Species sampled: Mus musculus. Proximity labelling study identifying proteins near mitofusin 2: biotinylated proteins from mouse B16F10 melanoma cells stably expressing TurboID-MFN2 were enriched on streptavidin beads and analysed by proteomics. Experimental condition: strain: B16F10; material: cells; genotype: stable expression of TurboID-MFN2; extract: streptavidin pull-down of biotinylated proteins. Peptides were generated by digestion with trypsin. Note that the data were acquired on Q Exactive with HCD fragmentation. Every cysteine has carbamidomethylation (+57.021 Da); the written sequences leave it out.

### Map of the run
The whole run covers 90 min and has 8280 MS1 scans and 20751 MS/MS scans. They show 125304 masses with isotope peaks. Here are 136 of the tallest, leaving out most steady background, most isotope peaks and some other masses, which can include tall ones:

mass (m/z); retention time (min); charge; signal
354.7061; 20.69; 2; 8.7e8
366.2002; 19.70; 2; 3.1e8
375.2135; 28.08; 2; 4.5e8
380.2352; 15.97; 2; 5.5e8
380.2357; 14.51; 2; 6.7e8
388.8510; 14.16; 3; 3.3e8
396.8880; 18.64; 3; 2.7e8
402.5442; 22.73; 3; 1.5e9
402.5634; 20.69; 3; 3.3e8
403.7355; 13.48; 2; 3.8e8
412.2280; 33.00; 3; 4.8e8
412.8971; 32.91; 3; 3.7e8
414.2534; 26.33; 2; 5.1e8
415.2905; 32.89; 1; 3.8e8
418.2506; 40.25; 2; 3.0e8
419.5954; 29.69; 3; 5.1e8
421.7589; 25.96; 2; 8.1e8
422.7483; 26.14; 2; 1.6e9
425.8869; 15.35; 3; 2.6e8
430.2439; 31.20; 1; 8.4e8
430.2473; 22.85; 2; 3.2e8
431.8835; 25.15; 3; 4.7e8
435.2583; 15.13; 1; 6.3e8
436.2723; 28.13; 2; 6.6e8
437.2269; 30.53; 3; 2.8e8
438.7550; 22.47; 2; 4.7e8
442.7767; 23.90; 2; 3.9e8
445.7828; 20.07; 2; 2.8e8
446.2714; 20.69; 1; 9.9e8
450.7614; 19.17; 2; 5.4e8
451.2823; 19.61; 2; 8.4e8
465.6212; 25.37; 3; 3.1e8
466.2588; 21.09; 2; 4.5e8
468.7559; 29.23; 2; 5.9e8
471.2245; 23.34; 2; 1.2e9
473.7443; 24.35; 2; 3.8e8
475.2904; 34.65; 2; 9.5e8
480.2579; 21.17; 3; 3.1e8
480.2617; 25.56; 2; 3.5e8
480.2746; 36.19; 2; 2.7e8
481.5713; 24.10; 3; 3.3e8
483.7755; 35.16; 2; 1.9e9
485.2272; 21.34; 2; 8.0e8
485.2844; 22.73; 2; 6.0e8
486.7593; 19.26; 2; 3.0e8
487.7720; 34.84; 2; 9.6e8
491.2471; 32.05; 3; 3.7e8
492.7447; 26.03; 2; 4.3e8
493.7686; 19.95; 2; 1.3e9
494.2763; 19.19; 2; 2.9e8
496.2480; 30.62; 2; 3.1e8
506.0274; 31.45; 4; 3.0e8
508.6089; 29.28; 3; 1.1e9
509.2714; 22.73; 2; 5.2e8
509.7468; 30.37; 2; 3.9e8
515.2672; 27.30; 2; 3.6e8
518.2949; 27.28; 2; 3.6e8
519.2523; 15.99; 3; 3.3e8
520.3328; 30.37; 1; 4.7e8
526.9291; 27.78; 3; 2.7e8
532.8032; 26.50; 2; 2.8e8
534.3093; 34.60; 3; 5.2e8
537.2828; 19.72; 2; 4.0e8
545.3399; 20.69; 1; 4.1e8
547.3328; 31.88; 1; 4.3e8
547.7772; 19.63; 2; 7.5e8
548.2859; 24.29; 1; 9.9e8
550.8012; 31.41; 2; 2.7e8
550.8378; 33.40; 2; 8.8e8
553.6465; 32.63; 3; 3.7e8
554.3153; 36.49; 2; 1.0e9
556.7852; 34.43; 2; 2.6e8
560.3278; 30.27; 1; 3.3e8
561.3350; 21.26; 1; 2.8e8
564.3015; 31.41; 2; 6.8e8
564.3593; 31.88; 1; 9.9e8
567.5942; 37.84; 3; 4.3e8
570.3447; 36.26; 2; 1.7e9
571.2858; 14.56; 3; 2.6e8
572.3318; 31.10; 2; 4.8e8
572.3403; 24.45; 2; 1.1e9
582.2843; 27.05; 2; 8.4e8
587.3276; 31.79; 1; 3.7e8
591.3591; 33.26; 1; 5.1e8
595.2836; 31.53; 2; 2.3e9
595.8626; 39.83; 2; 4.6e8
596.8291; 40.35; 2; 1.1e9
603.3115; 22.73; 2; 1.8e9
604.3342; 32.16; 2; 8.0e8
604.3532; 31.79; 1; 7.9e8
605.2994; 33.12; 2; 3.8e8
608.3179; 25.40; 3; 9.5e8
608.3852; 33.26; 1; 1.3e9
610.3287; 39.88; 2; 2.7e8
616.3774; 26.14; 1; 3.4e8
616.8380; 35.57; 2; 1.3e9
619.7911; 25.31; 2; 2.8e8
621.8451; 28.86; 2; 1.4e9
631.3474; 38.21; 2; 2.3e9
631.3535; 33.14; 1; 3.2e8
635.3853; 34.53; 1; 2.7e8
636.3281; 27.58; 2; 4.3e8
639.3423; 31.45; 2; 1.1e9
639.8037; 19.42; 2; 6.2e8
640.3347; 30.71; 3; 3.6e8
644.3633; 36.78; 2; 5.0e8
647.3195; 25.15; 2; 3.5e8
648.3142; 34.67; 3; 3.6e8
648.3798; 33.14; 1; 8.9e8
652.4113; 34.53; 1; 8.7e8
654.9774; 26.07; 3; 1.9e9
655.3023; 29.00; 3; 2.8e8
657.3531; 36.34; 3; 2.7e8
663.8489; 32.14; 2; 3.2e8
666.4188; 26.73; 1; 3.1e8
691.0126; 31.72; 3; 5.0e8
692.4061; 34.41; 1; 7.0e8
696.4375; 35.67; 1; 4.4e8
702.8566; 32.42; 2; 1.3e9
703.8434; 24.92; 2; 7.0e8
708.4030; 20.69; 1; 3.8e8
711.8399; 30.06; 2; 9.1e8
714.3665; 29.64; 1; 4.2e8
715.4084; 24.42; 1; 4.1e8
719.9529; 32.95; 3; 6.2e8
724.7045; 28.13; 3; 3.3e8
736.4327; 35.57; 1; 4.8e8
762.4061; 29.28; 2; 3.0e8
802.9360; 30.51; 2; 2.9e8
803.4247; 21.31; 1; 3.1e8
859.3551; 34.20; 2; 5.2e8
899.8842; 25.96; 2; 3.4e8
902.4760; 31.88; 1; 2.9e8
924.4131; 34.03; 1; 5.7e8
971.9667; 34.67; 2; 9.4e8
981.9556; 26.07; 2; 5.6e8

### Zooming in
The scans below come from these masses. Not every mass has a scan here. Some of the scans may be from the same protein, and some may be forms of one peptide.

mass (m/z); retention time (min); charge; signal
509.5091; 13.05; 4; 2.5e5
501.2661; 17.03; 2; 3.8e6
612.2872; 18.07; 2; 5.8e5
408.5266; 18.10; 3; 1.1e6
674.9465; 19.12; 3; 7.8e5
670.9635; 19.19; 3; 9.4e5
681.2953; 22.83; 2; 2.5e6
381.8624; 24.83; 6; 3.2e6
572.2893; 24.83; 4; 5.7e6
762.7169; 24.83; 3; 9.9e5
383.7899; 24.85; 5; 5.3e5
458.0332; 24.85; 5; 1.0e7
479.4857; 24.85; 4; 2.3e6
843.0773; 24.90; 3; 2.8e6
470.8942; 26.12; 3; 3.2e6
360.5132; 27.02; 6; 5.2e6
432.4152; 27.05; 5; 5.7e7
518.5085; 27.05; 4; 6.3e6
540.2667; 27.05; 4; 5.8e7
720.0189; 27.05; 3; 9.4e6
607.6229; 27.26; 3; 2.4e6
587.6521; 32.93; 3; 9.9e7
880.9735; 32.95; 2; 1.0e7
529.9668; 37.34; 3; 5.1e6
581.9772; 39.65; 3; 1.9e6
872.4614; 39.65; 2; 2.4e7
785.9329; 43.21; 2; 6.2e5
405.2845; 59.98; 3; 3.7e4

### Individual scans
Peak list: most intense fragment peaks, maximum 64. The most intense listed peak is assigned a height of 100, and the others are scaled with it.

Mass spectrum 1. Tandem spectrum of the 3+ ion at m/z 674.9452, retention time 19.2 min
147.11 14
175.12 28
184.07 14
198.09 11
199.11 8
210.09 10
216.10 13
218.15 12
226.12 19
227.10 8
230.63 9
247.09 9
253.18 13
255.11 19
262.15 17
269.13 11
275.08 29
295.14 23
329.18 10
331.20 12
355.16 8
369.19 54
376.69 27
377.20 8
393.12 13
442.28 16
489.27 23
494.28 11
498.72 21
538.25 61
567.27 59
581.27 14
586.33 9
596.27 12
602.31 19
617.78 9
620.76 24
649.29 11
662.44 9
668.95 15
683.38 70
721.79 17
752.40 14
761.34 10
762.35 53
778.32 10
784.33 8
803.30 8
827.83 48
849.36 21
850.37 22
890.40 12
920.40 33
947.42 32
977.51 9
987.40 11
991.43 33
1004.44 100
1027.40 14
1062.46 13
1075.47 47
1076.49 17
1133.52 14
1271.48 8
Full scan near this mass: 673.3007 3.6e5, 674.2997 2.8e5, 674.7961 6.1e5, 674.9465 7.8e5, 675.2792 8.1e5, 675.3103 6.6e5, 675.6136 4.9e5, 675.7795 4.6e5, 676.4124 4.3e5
Proposed peptide: RPDPDSDEDEDYERER
How sure: high
From: Splicing factor 45 (Rbm17, Q8JZX4)
Ions assigned: b(3) at 369.19 | y(13)^2 at 827.83 | y(1) at 175.12 | y(5)^2 at 376.69 | y(9)^2 at 620.76 | y(6)-NH3 at 850.37 | y(7)^2 at 498.72 | y(11)^2 at 721.79 | p-H2O^3 at 668.95 | b(9) at 1027.40 | b(5) at 581.27 | y(3)^2 at 230.63 | b(11) at 1271.48

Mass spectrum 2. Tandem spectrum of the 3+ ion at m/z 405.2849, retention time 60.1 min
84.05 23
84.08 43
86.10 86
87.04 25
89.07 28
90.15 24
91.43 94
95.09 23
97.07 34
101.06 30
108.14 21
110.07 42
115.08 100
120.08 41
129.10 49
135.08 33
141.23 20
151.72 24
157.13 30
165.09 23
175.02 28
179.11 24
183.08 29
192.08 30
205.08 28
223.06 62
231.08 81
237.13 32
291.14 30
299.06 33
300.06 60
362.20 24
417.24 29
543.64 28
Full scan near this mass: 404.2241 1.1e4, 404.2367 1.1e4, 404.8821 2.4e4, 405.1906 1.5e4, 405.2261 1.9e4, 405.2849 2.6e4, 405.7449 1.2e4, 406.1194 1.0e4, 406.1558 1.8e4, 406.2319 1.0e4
Proposed peptide: no reliable match

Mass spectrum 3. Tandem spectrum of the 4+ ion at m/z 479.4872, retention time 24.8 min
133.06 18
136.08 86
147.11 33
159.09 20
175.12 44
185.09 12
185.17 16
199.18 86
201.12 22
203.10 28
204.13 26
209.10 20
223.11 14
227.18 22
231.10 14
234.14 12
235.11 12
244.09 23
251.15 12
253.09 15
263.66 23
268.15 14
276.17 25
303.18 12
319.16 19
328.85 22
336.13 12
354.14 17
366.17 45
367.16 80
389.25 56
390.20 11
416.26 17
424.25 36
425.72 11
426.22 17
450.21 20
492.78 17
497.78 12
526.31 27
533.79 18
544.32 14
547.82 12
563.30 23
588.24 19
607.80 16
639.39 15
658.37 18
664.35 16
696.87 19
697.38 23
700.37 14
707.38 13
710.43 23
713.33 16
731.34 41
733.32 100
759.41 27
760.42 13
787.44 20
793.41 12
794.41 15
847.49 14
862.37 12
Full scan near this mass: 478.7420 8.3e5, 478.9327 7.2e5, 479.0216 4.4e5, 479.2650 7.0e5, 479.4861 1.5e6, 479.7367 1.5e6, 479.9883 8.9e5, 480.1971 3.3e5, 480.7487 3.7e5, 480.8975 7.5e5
Proposed peptide: TDHYALDDHHALHLTR
How sure: very high
From: Methylcrotonoyl-CoA carboxylase beta chain, mitochondrial (Mccc2, Q3ULD5)
Ions assigned: imm. Y at 136.08 | y(3) at 389.25 | y(1) at 175.12 | y(7)^2 at 424.25 | y(4) at 526.31 | y(2) at 276.17 | y(6) at 710.43 | y(4)^2 at 263.66 | y(8)^3 at 328.85 | b(5) at 588.24 | b(3) at 354.14 | y(8)^2 at 492.78 | y(10)^2 at 607.80 | y(11)^2 at 664.35 | y(5) at 639.39 | y(7) at 847.49 | b(3)-H2O at 336.13

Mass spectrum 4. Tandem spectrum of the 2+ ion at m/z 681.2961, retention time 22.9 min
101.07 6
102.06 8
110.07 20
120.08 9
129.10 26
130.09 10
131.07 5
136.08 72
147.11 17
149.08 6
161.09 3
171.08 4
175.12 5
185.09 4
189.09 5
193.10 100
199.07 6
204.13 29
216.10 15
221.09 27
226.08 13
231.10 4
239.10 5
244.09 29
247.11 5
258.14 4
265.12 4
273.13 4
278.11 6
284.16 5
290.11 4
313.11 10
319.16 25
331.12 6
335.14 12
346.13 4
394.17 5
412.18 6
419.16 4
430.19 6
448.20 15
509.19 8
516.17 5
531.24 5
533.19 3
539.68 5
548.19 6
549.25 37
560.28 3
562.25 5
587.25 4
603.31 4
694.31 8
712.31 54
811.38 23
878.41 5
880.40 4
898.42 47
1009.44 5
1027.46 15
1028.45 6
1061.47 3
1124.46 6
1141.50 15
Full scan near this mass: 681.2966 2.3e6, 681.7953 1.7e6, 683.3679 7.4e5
Proposed peptide: GYNESVYTEDGK
How sure: very high
From: Mediator of RNA polymerase II transcription subunit 27 (Med27, Q9DB40)
Ions assigned: a(2) at 193.10 | imm. Y at 136.08 | y(6) at 712.31 | y(8) at 898.42 | y(5) at 549.25 | y(2) at 204.13 | NE internal at 244.09 | b(2) at 221.09 | y(1)-H2O at 129.10 | y(3) at 319.16 | y(7) at 811.38 | y(1) at 147.11 | NE-CO internal at 216.10 | y(9) at 1027.46 | y(4) at 448.20 | y(10) at 1141.50 | NE-H2O internal at 226.08 | b(3) at 335.14 | y(1)-NH3 at 130.09 | NES-H2O internal at 313.11 | y(6)-H2O at 694.31 | YTED internal at 509.19 | imm. E at 102.06 | y(4)-H2O at 430.19 | NES internal at 331.12 | YN internal at 278.11 | y(9)-H2O at 1009.44 | y(5)-H2O at 531.24 | YT-H2O internal at 247.11 | y(10)-H2O^2 at 562.25 | TED internal at 346.13 | y(8)-H2O at 880.40 | TE internal at 231.10 | YT internal at 265.12 | b(5)-H2O at 533.19

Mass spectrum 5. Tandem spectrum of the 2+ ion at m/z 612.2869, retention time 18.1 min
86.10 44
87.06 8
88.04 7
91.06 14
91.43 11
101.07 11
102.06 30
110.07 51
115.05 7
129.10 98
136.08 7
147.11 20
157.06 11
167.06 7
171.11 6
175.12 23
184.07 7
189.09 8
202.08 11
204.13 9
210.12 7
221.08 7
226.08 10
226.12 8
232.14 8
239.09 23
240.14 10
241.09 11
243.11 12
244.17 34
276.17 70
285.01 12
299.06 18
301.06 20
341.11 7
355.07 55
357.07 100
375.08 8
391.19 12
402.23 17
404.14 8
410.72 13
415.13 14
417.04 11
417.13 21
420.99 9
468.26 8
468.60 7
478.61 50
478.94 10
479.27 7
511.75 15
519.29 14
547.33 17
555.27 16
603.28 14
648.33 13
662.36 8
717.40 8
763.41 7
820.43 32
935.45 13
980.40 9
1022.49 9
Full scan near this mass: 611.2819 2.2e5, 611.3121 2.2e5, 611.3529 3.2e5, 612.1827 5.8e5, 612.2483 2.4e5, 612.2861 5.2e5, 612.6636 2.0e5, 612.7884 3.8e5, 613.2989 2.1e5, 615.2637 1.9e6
Proposed peptide: GGSSDGTDRFPK
How sure: very high
From: Transcriptional regulator ATRX (Atrx, Q61687)
Ions assigned: y(1)-H2O at 129.10 | y(2) at 244.17 | y(7) at 820.43 | y(1) at 147.11 | y(4) at 547.33 | y(10)^2 at 555.27 | y(9)^2 at 511.75 | p-H2O^2 at 603.28 | y(8) at 935.45 | y(7)^2 at 410.72 | b(3) at 202.08 | b(10) at 980.40 | y(9) at 1022.49 | y(5) at 662.36 | a(2) at 87.06 | b(5) at 404.14 | y(6) at 763.41 | b(3)-H2O at 184.07 | imm. D at 88.04 | b(2) at 115.05

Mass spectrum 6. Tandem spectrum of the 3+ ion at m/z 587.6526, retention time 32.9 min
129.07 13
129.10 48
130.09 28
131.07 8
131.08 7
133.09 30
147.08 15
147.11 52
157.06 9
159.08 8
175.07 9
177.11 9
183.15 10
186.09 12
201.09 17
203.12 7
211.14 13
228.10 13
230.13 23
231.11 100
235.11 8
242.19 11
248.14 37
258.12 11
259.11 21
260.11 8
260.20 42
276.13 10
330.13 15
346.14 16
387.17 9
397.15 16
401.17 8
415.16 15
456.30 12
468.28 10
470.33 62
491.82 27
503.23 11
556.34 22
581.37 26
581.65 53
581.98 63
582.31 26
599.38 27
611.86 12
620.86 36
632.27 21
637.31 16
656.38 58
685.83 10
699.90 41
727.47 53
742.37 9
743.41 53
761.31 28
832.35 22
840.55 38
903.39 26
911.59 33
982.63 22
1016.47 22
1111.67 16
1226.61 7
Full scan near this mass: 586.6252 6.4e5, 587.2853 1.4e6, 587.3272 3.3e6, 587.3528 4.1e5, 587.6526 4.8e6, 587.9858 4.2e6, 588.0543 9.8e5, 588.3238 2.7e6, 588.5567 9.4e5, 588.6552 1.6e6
Proposed peptide: QFSSAEEAALKEPIIK
How sure: very high
From: Methylcrotonoyl-CoA carboxylase beta chain, mitochondrial (Mccc2, Q3ULD5)
Ions assigned: p-H2O^3 M+1 at 581.98 | y(4) at 470.33 | y(12)^2 at 656.38 | p-H2O^3 at 581.65 | y(14)^2 at 743.41 | y(6) at 727.47 | y(1) at 147.11 | y(1)-H2O at 129.10 | y(2) at 260.20 | y(13)^2 at 699.90 | y(7) at 840.55 | a(2) at 248.14 | y(11)^2 at 620.86 | y(8) at 911.59 | y(1)-NH3 at 130.09 | b(7)-H2O at 761.31 | y(5) at 599.38 | y(9)^2 at 491.82 | b(9)-H2O at 903.39 | y(5)-H2O at 581.37 | y(10)^2 at 556.34 | y(9) at 982.63 | b(8)-H2O at 832.35 | b(10)-H2O at 1016.47 | b(6)-H2O at 632.27 | b(2)-NH3 at 259.11 | AE internal at 201.09 | b(3)-NH3 at 346.14 | y(10) at 1111.67 | b(12)-H2O^2 at 637.31 | AEE internal at 330.13 | SS-CO internal at 147.08 | PI internal at 211.14 | y(8)^2 at 456.30 | y(11)-H2O^2 at 611.86 | b(2)-H2O at 258.12 | b(5)-H2O at 503.23 | y(2)-H2O at 242.19 | b(2) at 276.13 | LKEP internal at 468.28 | PI-CO internal at 183.15 | b(13)-H2O^2 at 685.83 | SS internal at 175.07 | b(14)-H2O^2 at 742.37 | SS-H2O internal at 157.06 | FS internal at 235.11 | SA internal at 159.08 | AEEA internal at 401.17 | SA-CO internal at 131.08

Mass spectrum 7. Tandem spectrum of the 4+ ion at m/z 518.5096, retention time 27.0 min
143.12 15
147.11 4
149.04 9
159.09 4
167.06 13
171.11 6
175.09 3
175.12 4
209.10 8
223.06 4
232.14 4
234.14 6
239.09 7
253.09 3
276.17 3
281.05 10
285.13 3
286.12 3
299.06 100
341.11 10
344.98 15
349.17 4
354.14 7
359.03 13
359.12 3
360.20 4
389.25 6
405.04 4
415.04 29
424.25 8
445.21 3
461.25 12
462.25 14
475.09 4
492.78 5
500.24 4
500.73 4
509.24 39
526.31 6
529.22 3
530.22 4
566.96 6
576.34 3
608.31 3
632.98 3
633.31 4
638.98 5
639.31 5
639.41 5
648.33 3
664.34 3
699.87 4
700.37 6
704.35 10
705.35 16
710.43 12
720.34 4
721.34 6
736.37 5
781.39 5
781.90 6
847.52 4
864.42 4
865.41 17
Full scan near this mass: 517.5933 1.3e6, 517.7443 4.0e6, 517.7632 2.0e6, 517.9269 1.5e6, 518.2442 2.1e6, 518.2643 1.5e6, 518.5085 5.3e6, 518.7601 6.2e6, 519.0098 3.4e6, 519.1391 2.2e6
Compared with scan 3, the neutral mass is about 156.09 Da heavier. Recurring here: that scan's y(1), y(2), y(3), y(4), y(6), y(7)^2, y(8)^2 and y(11)^2.
Proposed peptide: GVTDHYALDDHHALHLTR
How sure: high
From: Methylcrotonoyl-CoA carboxylase beta chain, mitochondrial (Mccc2, Q3ULD5)
Ions assigned: y(6) at 710.43 | y(7)^2 at 424.25 | y(12)^2 M+1 at 700.37 | y(3) at 389.25 | y(4) at 526.31 | y(14)^3 at 566.96 | y(13)^2 M+1 at 781.90 | y(16)^3 at 638.98 | y(13)^2 at 781.39 | y(8)^2 at 492.78 | y(1) at 175.12 | b(17)^3 M+1 at 633.31 | y(12)^2 at 699.87 | y(2) at 276.17 | y(11)^2 at 664.34 | b(17)^3 at 632.98

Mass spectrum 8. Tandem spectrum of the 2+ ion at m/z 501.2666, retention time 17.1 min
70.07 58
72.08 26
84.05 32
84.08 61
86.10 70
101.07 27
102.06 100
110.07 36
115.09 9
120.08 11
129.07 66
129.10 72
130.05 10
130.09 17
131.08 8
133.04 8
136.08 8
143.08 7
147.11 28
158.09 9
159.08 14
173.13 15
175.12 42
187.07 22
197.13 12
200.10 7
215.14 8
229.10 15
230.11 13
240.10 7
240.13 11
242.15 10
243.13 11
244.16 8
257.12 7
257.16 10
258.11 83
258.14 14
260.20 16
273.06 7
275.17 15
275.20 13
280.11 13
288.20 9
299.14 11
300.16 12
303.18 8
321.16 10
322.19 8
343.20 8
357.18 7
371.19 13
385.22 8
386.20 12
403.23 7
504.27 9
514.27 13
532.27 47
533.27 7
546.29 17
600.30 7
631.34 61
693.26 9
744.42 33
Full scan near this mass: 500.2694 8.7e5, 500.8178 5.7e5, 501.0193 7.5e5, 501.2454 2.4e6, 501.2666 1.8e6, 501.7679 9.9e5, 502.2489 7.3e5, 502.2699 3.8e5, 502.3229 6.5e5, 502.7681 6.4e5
Proposed peptide: AGELVEQQK
How sure: very high
From: Activator of basal transcription 1 (Abt1, Q9QYL7)
Ions assigned: imm. E at 102.06 | b(3) at 258.11 | y(1)-H2O at 129.10 | imm. L/I at 86.10 | b(2) at 129.07 | imm. K-NH3 at 84.08 | y(5) at 631.34 | y(4) at 532.27 | y(6) at 744.42 | imm. E-H2O at 84.05 | y(1) at 147.11 | a(2) at 101.07 | imm. V at 72.08 | GE internal at 187.07 | y(1)-NH3 at 130.09 | y(2) at 275.17 | y(2)-NH3 at 258.14 | GE-CO internal at 159.08 | y(4)-H2O at 514.27 | b(4) at 371.19 | a(3) at 230.11 | GEL internal at 300.16 | y(3)-NH3 at 386.20 | EL internal at 243.13 | y(2)-H2O at 257.16 | EL-CO internal at 215.14 | a(4) at 343.20 | y(3)-H2O at 385.22 | b(3)-H2O at 240.10 | y(3) at 403.23 | QQ internal at 257.12 | VEQ internal at 357.18

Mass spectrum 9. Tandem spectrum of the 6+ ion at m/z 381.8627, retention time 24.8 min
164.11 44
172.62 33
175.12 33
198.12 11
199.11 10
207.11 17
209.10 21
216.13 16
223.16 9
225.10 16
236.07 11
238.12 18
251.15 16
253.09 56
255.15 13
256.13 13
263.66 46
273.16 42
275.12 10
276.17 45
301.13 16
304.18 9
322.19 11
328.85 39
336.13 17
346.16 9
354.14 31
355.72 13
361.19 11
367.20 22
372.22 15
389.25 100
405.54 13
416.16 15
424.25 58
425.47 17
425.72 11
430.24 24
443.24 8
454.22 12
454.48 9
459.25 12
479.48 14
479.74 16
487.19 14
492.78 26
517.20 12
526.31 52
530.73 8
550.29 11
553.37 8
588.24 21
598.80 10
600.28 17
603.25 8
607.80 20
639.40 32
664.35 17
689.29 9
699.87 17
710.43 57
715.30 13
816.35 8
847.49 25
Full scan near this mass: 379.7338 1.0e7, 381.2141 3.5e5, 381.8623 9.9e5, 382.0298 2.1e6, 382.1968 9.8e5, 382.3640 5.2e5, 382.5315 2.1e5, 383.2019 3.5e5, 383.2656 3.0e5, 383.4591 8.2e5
Relative to scan 7, this peptide measures about 215.12 Da heavier. Recurring here: that scan's y(2), y(3), y(4), y(6), y(7)^2, y(8)^2, y(11)^2 and y(12)^2.
Proposed peptide: KSGVTDHYALDDHHALHLTR
How sure: very high
From: Methylcrotonoyl-CoA carboxylase beta chain, mitochondrial (Mccc2, Q3ULD5)
Ions assigned: y(3) at 389.25 | y(7)^2 at 424.25 | y(6) at 710.43 | DH internal at 253.09 | y(4) at 526.31 | y(4)^2 at 263.66 | y(2) at 276.17 | b(3) at 273.16 | y(8)^3 at 328.85 | y(1) at 175.12 | y(5) at 639.40 | TDH internal at 354.14 | y(8)^2 at 492.78 | y(7) at 847.49 | y(9)^3 at 367.20 | HA internal at 209.10 | y(10)^2 at 607.80 | y(12)^2 at 699.87 | TDH-H2O internal at 336.13 | y(11)^2 at 664.35 | HY internal at 301.13 | LH internal at 251.15 | b(2) at 216.13 | DH-CO internal at 225.10 | DHY internal at 416.16 | b(4) at 372.22 | DHYA internal at 487.19 | y(6)^2 at 355.72 | b(3)-NH3 at 256.13 | b(3)-H2O at 255.15 | y(10)^3 at 405.54 | TDHY internal at 517.20 | HHAL internal at 459.25 | b(2)-H2O at 198.12 | HAL internal at 322.19 | y(9)^2 at 550.29 | b(2)-NH3 at 199.11 | y(10)-H2O^2 at 598.80 | HH internal at 275.12 | LH-CO internal at 223.16 | HHA internal at 346.16 | y(11)^3 at 443.24

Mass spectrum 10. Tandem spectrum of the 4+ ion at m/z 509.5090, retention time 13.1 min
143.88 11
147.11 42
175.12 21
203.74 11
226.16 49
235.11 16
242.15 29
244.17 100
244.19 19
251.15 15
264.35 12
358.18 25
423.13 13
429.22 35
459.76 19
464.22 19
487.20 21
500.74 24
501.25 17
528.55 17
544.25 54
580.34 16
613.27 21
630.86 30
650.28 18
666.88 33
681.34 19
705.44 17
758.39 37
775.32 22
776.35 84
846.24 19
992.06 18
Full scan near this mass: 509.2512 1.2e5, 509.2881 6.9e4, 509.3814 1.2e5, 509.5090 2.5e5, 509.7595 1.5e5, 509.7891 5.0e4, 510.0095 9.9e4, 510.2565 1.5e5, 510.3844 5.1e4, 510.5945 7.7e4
Proposed peptide: RNSADCATDNPKPHKVPK
How sure: high
From: Transcriptional regulator ATRX (Atrx, Q61687)
Ions assigned: y(2) at 244.17 | b(5) at 544.25 | y(2)-H2O at 226.16 | y(1) at 147.11 | b(4) at 429.22 | y(11)^2 at 630.86 | b(3) at 358.18 | b(7) at 775.32 | b(9)-H2O^2 at 487.20 | y(6) at 705.44 | y(10)^2 at 580.34

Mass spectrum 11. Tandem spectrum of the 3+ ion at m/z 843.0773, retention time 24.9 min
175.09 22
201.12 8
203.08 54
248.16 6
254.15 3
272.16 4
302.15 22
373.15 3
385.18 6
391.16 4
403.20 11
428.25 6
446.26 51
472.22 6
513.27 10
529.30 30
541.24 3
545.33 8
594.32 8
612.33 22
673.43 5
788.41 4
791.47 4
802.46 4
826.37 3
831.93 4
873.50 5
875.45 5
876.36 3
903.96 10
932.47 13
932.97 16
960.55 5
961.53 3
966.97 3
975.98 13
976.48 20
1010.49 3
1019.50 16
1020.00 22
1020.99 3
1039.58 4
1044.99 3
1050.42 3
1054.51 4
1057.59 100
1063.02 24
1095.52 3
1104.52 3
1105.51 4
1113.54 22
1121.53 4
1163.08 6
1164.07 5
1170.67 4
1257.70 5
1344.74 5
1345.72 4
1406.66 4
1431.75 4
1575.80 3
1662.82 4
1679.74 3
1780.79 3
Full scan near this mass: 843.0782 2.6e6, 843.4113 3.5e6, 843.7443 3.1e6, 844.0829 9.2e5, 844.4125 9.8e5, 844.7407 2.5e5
Proposed peptide: MAVTSSSGGSSGSSSSIPSAEKVPTTK
How sure: very high
From: Myosin phosphatase Rho-interacting protein (Mprip, P97434)
Ions assigned: y(10) at 1057.59 | b(2) at 203.08 | y(4) at 446.26 | y(10)^2 at 529.30 | y(23)^2 at 1063.02 | y(22)^2 M+1 at 1020.00 | y(24)^2 at 1113.54 | b(3) at 302.15 | a(2) at 175.09 | PSAEKV internal at 612.33 | y(21)^2 M+1 at 976.48 | y(20)^2 M+1 at 932.97 | y(22)^2 at 1019.50 | y(21)^2 at 975.98 | y(20)^2 at 932.47 | b(4) at 403.20 | PSAEK internal at 513.27 | y(19)^2 at 903.96 | VT internal at 201.12 | y(5) at 545.33 | y(2) at 248.16 | y(25)^2 at 1163.08 | b(5)-H2O at 472.22 | y(4)-H2O at 428.25 | y(12) at 1257.70 | y(18)^2 at 875.45 | y(6) at 673.43 | y(13) at 1344.74 | y(8) at 873.50 | AVT internal at 272.16 | y(17)^2 at 831.93 | y(11) at 1170.67 | y(23)-NH3^2 at 1054.51 | y(16)^2 at 788.41 | y(7) at 802.46 | y(10)-H2O at 1039.58 | AVT-H2O internal at 254.15 | y(21)-H2O^2 at 966.97 | y(22)-H2O^2 at 1010.49

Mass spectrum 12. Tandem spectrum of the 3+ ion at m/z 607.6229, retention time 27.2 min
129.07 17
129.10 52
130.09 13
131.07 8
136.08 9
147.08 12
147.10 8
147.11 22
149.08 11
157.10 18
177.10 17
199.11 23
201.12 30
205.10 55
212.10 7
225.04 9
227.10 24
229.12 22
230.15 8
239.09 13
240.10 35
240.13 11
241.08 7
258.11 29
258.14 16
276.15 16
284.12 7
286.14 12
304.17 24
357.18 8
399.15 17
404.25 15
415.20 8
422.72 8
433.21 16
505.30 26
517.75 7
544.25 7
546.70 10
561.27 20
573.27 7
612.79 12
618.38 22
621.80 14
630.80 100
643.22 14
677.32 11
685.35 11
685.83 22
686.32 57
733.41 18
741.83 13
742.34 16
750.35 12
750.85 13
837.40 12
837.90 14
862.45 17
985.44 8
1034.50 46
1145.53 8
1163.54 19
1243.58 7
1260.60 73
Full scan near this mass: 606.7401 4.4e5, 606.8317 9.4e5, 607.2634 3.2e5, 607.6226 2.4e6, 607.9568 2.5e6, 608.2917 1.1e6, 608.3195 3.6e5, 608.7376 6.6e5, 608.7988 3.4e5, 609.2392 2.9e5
Proposed peptide: FGVEQPEGDEDLTKEK
How sure: very high
From: DNA-directed RNA polymerase II subunit RPB1 (Polr2a, P08775)
Ions assigned: y(11)^2 at 630.80 | y(11) at 1260.60 | y(12)-NH3^2 at 686.32 | b(2) at 205.10 | y(1)-H2O at 129.10 | y(9) at 1034.50 | EQ-H2O internal at 240.10 | VE-CO internal at 201.12 | EQ internal at 258.11 | y(4) at 505.30 | PE internal at 227.10 | b(3) at 304.17 | PE-CO internal at 199.11 | VE internal at 229.12 | y(12)-H2O^2 at 685.83 | y(1) at 147.11 | y(5) at 618.38 | b(5) at 561.27 | y(10) at 1163.54 | GV internal at 157.10 | y(6) at 733.41 | a(2) at 177.10 | y(7) at 862.45 | PEGD internal at 399.15 | b(4) at 433.21 | y(2) at 276.15 | y(2)-H2O at 258.14 | y(3) at 404.25 | y(11)-H2O^2 at 621.80 | PEGDED internal at 643.22 | y(15)^2 M+1 at 837.90 | y(1)-NH3 at 130.09 | y(13)-NH3^2 at 750.85 | GVE internal at 286.14 | y(13)-H2O^2 at 750.35 | y(15)^2 at 837.40 | TK internal at 230.15 | VEQ internal at 357.18 | y(7)-H2O^2 at 422.72 | y(10)-H2O at 1145.53 | b(4)-H2O at 415.20 | y(10)-H2O^2 at 573.27 | y(9)^2 at 517.75 | PEG internal at 284.12

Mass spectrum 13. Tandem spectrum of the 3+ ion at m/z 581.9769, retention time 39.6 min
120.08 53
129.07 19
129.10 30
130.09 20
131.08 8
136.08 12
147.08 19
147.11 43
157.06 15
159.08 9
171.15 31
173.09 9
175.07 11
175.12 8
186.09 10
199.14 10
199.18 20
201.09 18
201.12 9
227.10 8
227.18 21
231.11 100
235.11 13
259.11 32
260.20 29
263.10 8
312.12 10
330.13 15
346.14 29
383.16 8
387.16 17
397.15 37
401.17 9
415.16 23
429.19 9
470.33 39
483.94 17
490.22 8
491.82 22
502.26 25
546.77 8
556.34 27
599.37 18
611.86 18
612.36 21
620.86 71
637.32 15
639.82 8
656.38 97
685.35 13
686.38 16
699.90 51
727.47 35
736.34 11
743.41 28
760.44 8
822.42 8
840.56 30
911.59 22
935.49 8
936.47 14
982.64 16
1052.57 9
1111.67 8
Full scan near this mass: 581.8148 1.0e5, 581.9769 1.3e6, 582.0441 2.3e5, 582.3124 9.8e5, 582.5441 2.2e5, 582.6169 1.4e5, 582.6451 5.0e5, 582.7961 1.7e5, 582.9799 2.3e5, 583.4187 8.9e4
Relative to scan 6, this peptide measures about 17.03 Da lighter. Recurring here: that scan's y(9), y(9)^2, y(10), y(10)^2, y(11)^2, y(12)^2, y(13)^2 and y(14)^2. Moved by the same mass: that scan's b(2) to 259.11.
Proposed peptide: [Gln->pyro-Glu]-QFSSAEEAALKEPIIK
How sure: very high
From: Methylcrotonoyl-CoA carboxylase beta chain, mitochondrial (Mccc2, Q3ULD5)
Ions assigned: a(2) at 231.11 | y(12)^2 at 656.38 | y(11)^2 at 620.86 | imm. F at 120.08 | y(13)^2 at 699.90 | y(1) at 147.11 | y(4) at 470.33 | y(6) at 727.47 | b(2) at 259.11 | y(7) at 840.56 | y(1)-H2O at 129.10 | y(2) at 260.20 | b(3) at 346.14 | y(14)^2 at 743.41 | y(10)^2 at 556.34 | b(4)-H2O at 415.16 | y(8) at 911.59 | y(9)^2 at 491.82 | II internal at 227.18 | y(11)-H2O^2 M+1 at 612.36 | II-CO internal at 199.18 | y(1)-NH3 at 130.09 | SS-CO internal at 147.08 | y(11)-H2O^2 at 611.86 | y(5) at 599.37 | AE internal at 201.09 | y(9) at 982.64 | SS-H2O internal at 157.06 | AEE internal at 330.13 | FS internal at 235.11 | SS internal at 175.07 | AEE-H2O internal at 312.12 | AE-CO internal at 173.09 | AEEA internal at 401.17 | SA internal at 159.08 | SA-CO internal at 131.08 | EP internal at 227.10 | y(10) at 1111.67

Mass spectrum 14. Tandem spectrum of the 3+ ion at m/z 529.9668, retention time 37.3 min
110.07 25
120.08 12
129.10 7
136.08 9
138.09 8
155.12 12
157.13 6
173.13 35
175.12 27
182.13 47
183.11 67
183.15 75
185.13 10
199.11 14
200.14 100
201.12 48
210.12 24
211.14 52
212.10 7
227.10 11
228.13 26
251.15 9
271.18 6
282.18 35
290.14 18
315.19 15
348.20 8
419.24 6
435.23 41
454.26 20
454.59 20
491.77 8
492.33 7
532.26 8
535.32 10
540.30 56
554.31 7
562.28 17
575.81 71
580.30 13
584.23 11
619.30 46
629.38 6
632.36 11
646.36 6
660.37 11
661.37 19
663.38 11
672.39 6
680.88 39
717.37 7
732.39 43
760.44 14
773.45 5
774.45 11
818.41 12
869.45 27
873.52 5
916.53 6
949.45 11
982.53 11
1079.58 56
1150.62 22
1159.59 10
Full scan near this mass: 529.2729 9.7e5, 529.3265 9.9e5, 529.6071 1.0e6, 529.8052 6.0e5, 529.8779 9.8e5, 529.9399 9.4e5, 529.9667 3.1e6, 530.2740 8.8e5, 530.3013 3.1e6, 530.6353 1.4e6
Proposed peptide: QVPIAPLHLSLEDR
How sure: very high
From: Myosin phosphatase Rho-interacting protein (Mprip, P97434)
Ions assigned: a(2) at 200.14 | PI-CO internal at 183.15 | y(10)^2 at 575.81 | LS-H2O internal at 183.11 | y(9)^2 at 540.30 | y(9) at 1079.58 | PI internal at 211.14 | LS internal at 201.12 | y(5) at 619.30 | y(6) at 732.39 | y(7)^2 at 435.23 | y(12)^2 at 680.88 | PIA internal at 282.18 | LS-CO internal at 173.13 | y(7) at 869.45 | y(1) at 175.12 | b(2) at 228.13 | imm. H at 110.07 | b(2)-H2O at 210.12 | y(10) at 1150.62 | y(12)^3 M+1 at 454.59 | y(12)^3 at 454.26 | y(2) at 290.14 | y(8) at 982.53 | y(11)^2 at 632.36 | IA internal at 185.13 | LH internal at 251.15 | PLH internal at 348.20 | y(8)^2 at 491.77 | PIAPLH internal at 629.38 | APLH internal at 419.24 | IA-CO internal at 157.13

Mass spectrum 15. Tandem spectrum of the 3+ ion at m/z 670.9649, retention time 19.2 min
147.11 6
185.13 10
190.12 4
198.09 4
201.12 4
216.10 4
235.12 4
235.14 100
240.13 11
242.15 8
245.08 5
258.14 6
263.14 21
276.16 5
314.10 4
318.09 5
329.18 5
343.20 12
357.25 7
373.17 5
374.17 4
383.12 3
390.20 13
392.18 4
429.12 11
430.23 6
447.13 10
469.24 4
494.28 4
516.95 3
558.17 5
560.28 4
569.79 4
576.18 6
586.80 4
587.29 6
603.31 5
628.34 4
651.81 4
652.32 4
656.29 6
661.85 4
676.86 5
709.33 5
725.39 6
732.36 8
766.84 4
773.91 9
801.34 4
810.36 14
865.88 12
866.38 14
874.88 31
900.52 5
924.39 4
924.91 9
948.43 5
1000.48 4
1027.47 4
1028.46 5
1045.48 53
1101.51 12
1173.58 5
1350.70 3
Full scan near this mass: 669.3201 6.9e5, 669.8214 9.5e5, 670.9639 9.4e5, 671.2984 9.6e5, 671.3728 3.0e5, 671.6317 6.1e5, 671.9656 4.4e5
Proposed peptide: YVESDDEKPTDENVNEK
How sure: very high
From: Transcriptional regulator ATRX (Atrx, Q61687)
Ions assigned: a(2) at 235.14 | y(9) at 1045.48 | y(15)^2 at 874.88 | b(2) at 263.14 | y(14)^2 at 810.36 | y(15)-NH3^2 at 866.38 | y(3) at 390.20 | y(15)-H2O^2 at 865.88 | ESDD internal at 447.13 | y(6) at 732.36 | y(2)-H2O at 258.14 | y(10)^2 at 587.29 | y(1) at 147.11 | PTDENV internal at 656.29 | y(9)-NH3 at 1028.46 | SDD internal at 318.09 | y(5) at 603.31 | y(2) at 276.16 | DE internal at 245.08 | y(10) at 1173.58 | y(8) at 948.43 | y(12)^2 at 709.33 | y(3)-NH3 at 373.17 | y(13)^2 at 766.84 | y(11)^2 M+1 at 652.32 | b(3) at 392.18 | y(11)^2 at 651.81 | b(3)-H2O at 374.17 | y(9)-H2O at 1027.47

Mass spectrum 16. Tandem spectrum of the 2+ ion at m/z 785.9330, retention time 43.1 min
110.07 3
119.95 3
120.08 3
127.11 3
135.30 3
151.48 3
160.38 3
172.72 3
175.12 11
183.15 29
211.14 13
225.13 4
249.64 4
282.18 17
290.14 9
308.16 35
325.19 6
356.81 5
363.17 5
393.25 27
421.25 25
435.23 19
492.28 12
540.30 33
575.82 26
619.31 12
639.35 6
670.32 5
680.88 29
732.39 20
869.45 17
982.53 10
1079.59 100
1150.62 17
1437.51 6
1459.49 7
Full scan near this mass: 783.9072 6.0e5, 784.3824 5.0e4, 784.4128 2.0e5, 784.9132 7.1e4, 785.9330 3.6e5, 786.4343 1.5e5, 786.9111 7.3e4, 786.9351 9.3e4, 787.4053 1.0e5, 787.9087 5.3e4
Relative to scan 14, this peptide measures about 17.03 Da lighter. Shared peaks include scan 14's y(7), y(7)^2, y(8), y(9), y(9)^2, y(10), y(10)^2 and y(12)^2.
Proposed peptide: [Gln->pyro-Glu]-QVPIAPLHLSLEDR
How sure: very high
From: Myosin phosphatase Rho-interacting protein (Mprip, P97434)
Ions assigned: y(9) at 1079.59 | b(3) at 308.16 | y(9)^2 at 540.30 | PI-CO internal at 183.15 | y(12)^2 at 680.88 | a(4) at 393.25 | y(10)^2 at 575.82 | b(4) at 421.25 | y(6) at 732.39 | y(7)^2 at 435.23 | y(7) at 869.45 | y(10) at 1150.62 | PIA internal at 282.18 | PI internal at 211.14 | y(5) at 619.31 | b(5) at 492.28 | y(1) at 175.12 | y(8) at 982.53 | y(2) at 290.14 | imm. H at 110.07

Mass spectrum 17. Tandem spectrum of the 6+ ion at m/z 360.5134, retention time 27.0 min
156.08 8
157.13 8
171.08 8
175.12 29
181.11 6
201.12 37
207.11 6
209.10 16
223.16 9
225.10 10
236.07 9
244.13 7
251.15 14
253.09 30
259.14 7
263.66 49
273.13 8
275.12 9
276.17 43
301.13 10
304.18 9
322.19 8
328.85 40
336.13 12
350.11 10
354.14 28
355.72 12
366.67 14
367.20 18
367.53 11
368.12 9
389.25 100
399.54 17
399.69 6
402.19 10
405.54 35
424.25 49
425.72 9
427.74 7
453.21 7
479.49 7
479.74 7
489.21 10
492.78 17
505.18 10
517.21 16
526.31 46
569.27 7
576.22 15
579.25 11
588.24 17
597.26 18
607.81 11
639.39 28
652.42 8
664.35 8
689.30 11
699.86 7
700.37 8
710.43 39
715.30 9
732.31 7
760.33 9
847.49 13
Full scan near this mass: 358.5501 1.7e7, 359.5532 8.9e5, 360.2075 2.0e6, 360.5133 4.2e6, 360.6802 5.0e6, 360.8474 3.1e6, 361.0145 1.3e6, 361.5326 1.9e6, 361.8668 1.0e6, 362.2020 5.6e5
Against scan 7, the neutral mass is about 87.03 Da heavier. The two peak together, so the shorter may have broken off the longer in the ion source. Shared peaks include that scan's y(2), y(3), y(4), y(6), y(7)^2, y(8)^2, y(11)^2 and y(12)^2.
Proposed peptide: SGVTDHYALDDHHALHLTR
How sure: very high
From: Methylcrotonoyl-CoA carboxylase beta chain, mitochondrial (Mccc2, Q3ULD5)
Ions assigned: y(3) at 389.25 | y(4)^2 at 263.66 | y(7)^2 at 424.25 | y(4) at 526.31 | y(2) at 276.17 | y(8)^3 at 328.85 | y(6) at 710.43 | VT internal at 201.12 | y(10)^3 at 405.54 | DH internal at 253.09 | y(1) at 175.12 | TDH internal at 354.14 | y(5) at 639.39 | b(6) at 597.26 | y(8)^2 at 492.78 | HA internal at 209.10 | TDHY internal at 517.21 | LH internal at 251.15 | y(7) at 847.49 | y(6)^2 at 355.72 | TDH-H2O internal at 336.13 | y(10)^2 at 607.81 | b(6)-H2O at 579.25 | HY internal at 301.13 | DH-CO internal at 225.10 | DDHH internal at 505.18 | DDH internal at 368.12 | HH internal at 275.12 | b(7) at 760.33 | LH-CO internal at 223.16 | HY-CO internal at 273.13 | HAL internal at 322.19 | y(11)^2 at 664.35 | y(12)^2 M+1 at 700.37 | y(12)^2 at 699.86 | y(2)-NH3 at 259.14 | a(6) at 569.27 | VTDH internal at 453.21 | b(3) at 244.13 | HA-CO internal at 181.11

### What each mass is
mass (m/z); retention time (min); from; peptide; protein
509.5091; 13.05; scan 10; RNSADCATDNPKPHKVPK; Atrx
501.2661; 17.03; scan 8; AGELVEQQK; Abt1
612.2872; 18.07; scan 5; GGSSDGTDRFPK; Atrx
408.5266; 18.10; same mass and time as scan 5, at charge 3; GGSSDGTDRFPK; Atrx
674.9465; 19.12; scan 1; RPDPDSDEDEDYERER; Rbm17
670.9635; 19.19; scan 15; YVESDDEKPTDENVNEK; Atrx
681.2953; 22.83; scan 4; GYNESVYTEDGK; Med27
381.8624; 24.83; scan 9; KSGVTDHYALDDHHALHLTR; Mccc2
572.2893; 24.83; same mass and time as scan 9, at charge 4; KSGVTDHYALDDHHALHLTR; Mccc2
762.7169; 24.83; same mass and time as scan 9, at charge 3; KSGVTDHYALDDHHALHLTR; Mccc2
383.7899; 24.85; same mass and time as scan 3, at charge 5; TDHYALDDHHALHLTR; Mccc2
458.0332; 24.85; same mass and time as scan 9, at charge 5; KSGVTDHYALDDHHALHLTR; Mccc2
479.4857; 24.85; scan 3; TDHYALDDHHALHLTR; Mccc2
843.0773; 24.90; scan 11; MAVTSSSGGSSGSSSSIPSAEKVPTTK; Mprip
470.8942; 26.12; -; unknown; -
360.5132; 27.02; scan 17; SGVTDHYALDDHHALHLTR; Mccc2
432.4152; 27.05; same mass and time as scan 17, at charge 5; SGVTDHYALDDHHALHLTR; Mccc2
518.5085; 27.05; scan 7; GVTDHYALDDHHALHLTR; Mccc2
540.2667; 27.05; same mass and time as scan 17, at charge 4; SGVTDHYALDDHHALHLTR; Mccc2
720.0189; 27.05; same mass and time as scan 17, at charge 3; SGVTDHYALDDHHALHLTR; Mccc2
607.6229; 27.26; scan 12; FGVEQPEGDEDLTKEK; Polr2a
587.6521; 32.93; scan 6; QFSSAEEAALKEPIIK; Mccc2
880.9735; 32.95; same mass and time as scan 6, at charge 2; QFSSAEEAALKEPIIK; Mccc2
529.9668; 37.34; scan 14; QVPIAPLHLSLEDR; Mprip
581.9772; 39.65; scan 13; [Gln->pyro-Glu]-QFSSAEEAALKEPIIK; Mccc2
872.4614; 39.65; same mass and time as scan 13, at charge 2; [Gln->pyro-Glu]-QFSSAEEAALKEPIIK; Mccc2
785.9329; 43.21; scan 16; [Gln->pyro-Glu]-QVPIAPLHLSLEDR; Mprip
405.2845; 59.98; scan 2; unknown; -

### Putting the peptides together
- Scans 3, 6, 7, 9, 13 and 17: 5 peptides of Methylcrotonoyl-CoA carboxylase beta chain, mitochondrial (Mccc2, Q3ULD5). These scans cover residues 269-288 and 496-511 of its 563 residues.
- Scans 5, 10 and 15: 3 peptides of Transcriptional regulator ATRX (Atrx, Q61687). These scans cover residues 89-105, 689-706 and 938-949 of its 2476 residues.
- Scans 11, 14 and 16: 2 peptides of Myosin phosphatase Rho-interacting protein (Mprip, P97434). These scans cover residues 175-201 and 652-665 of its 1024 residues.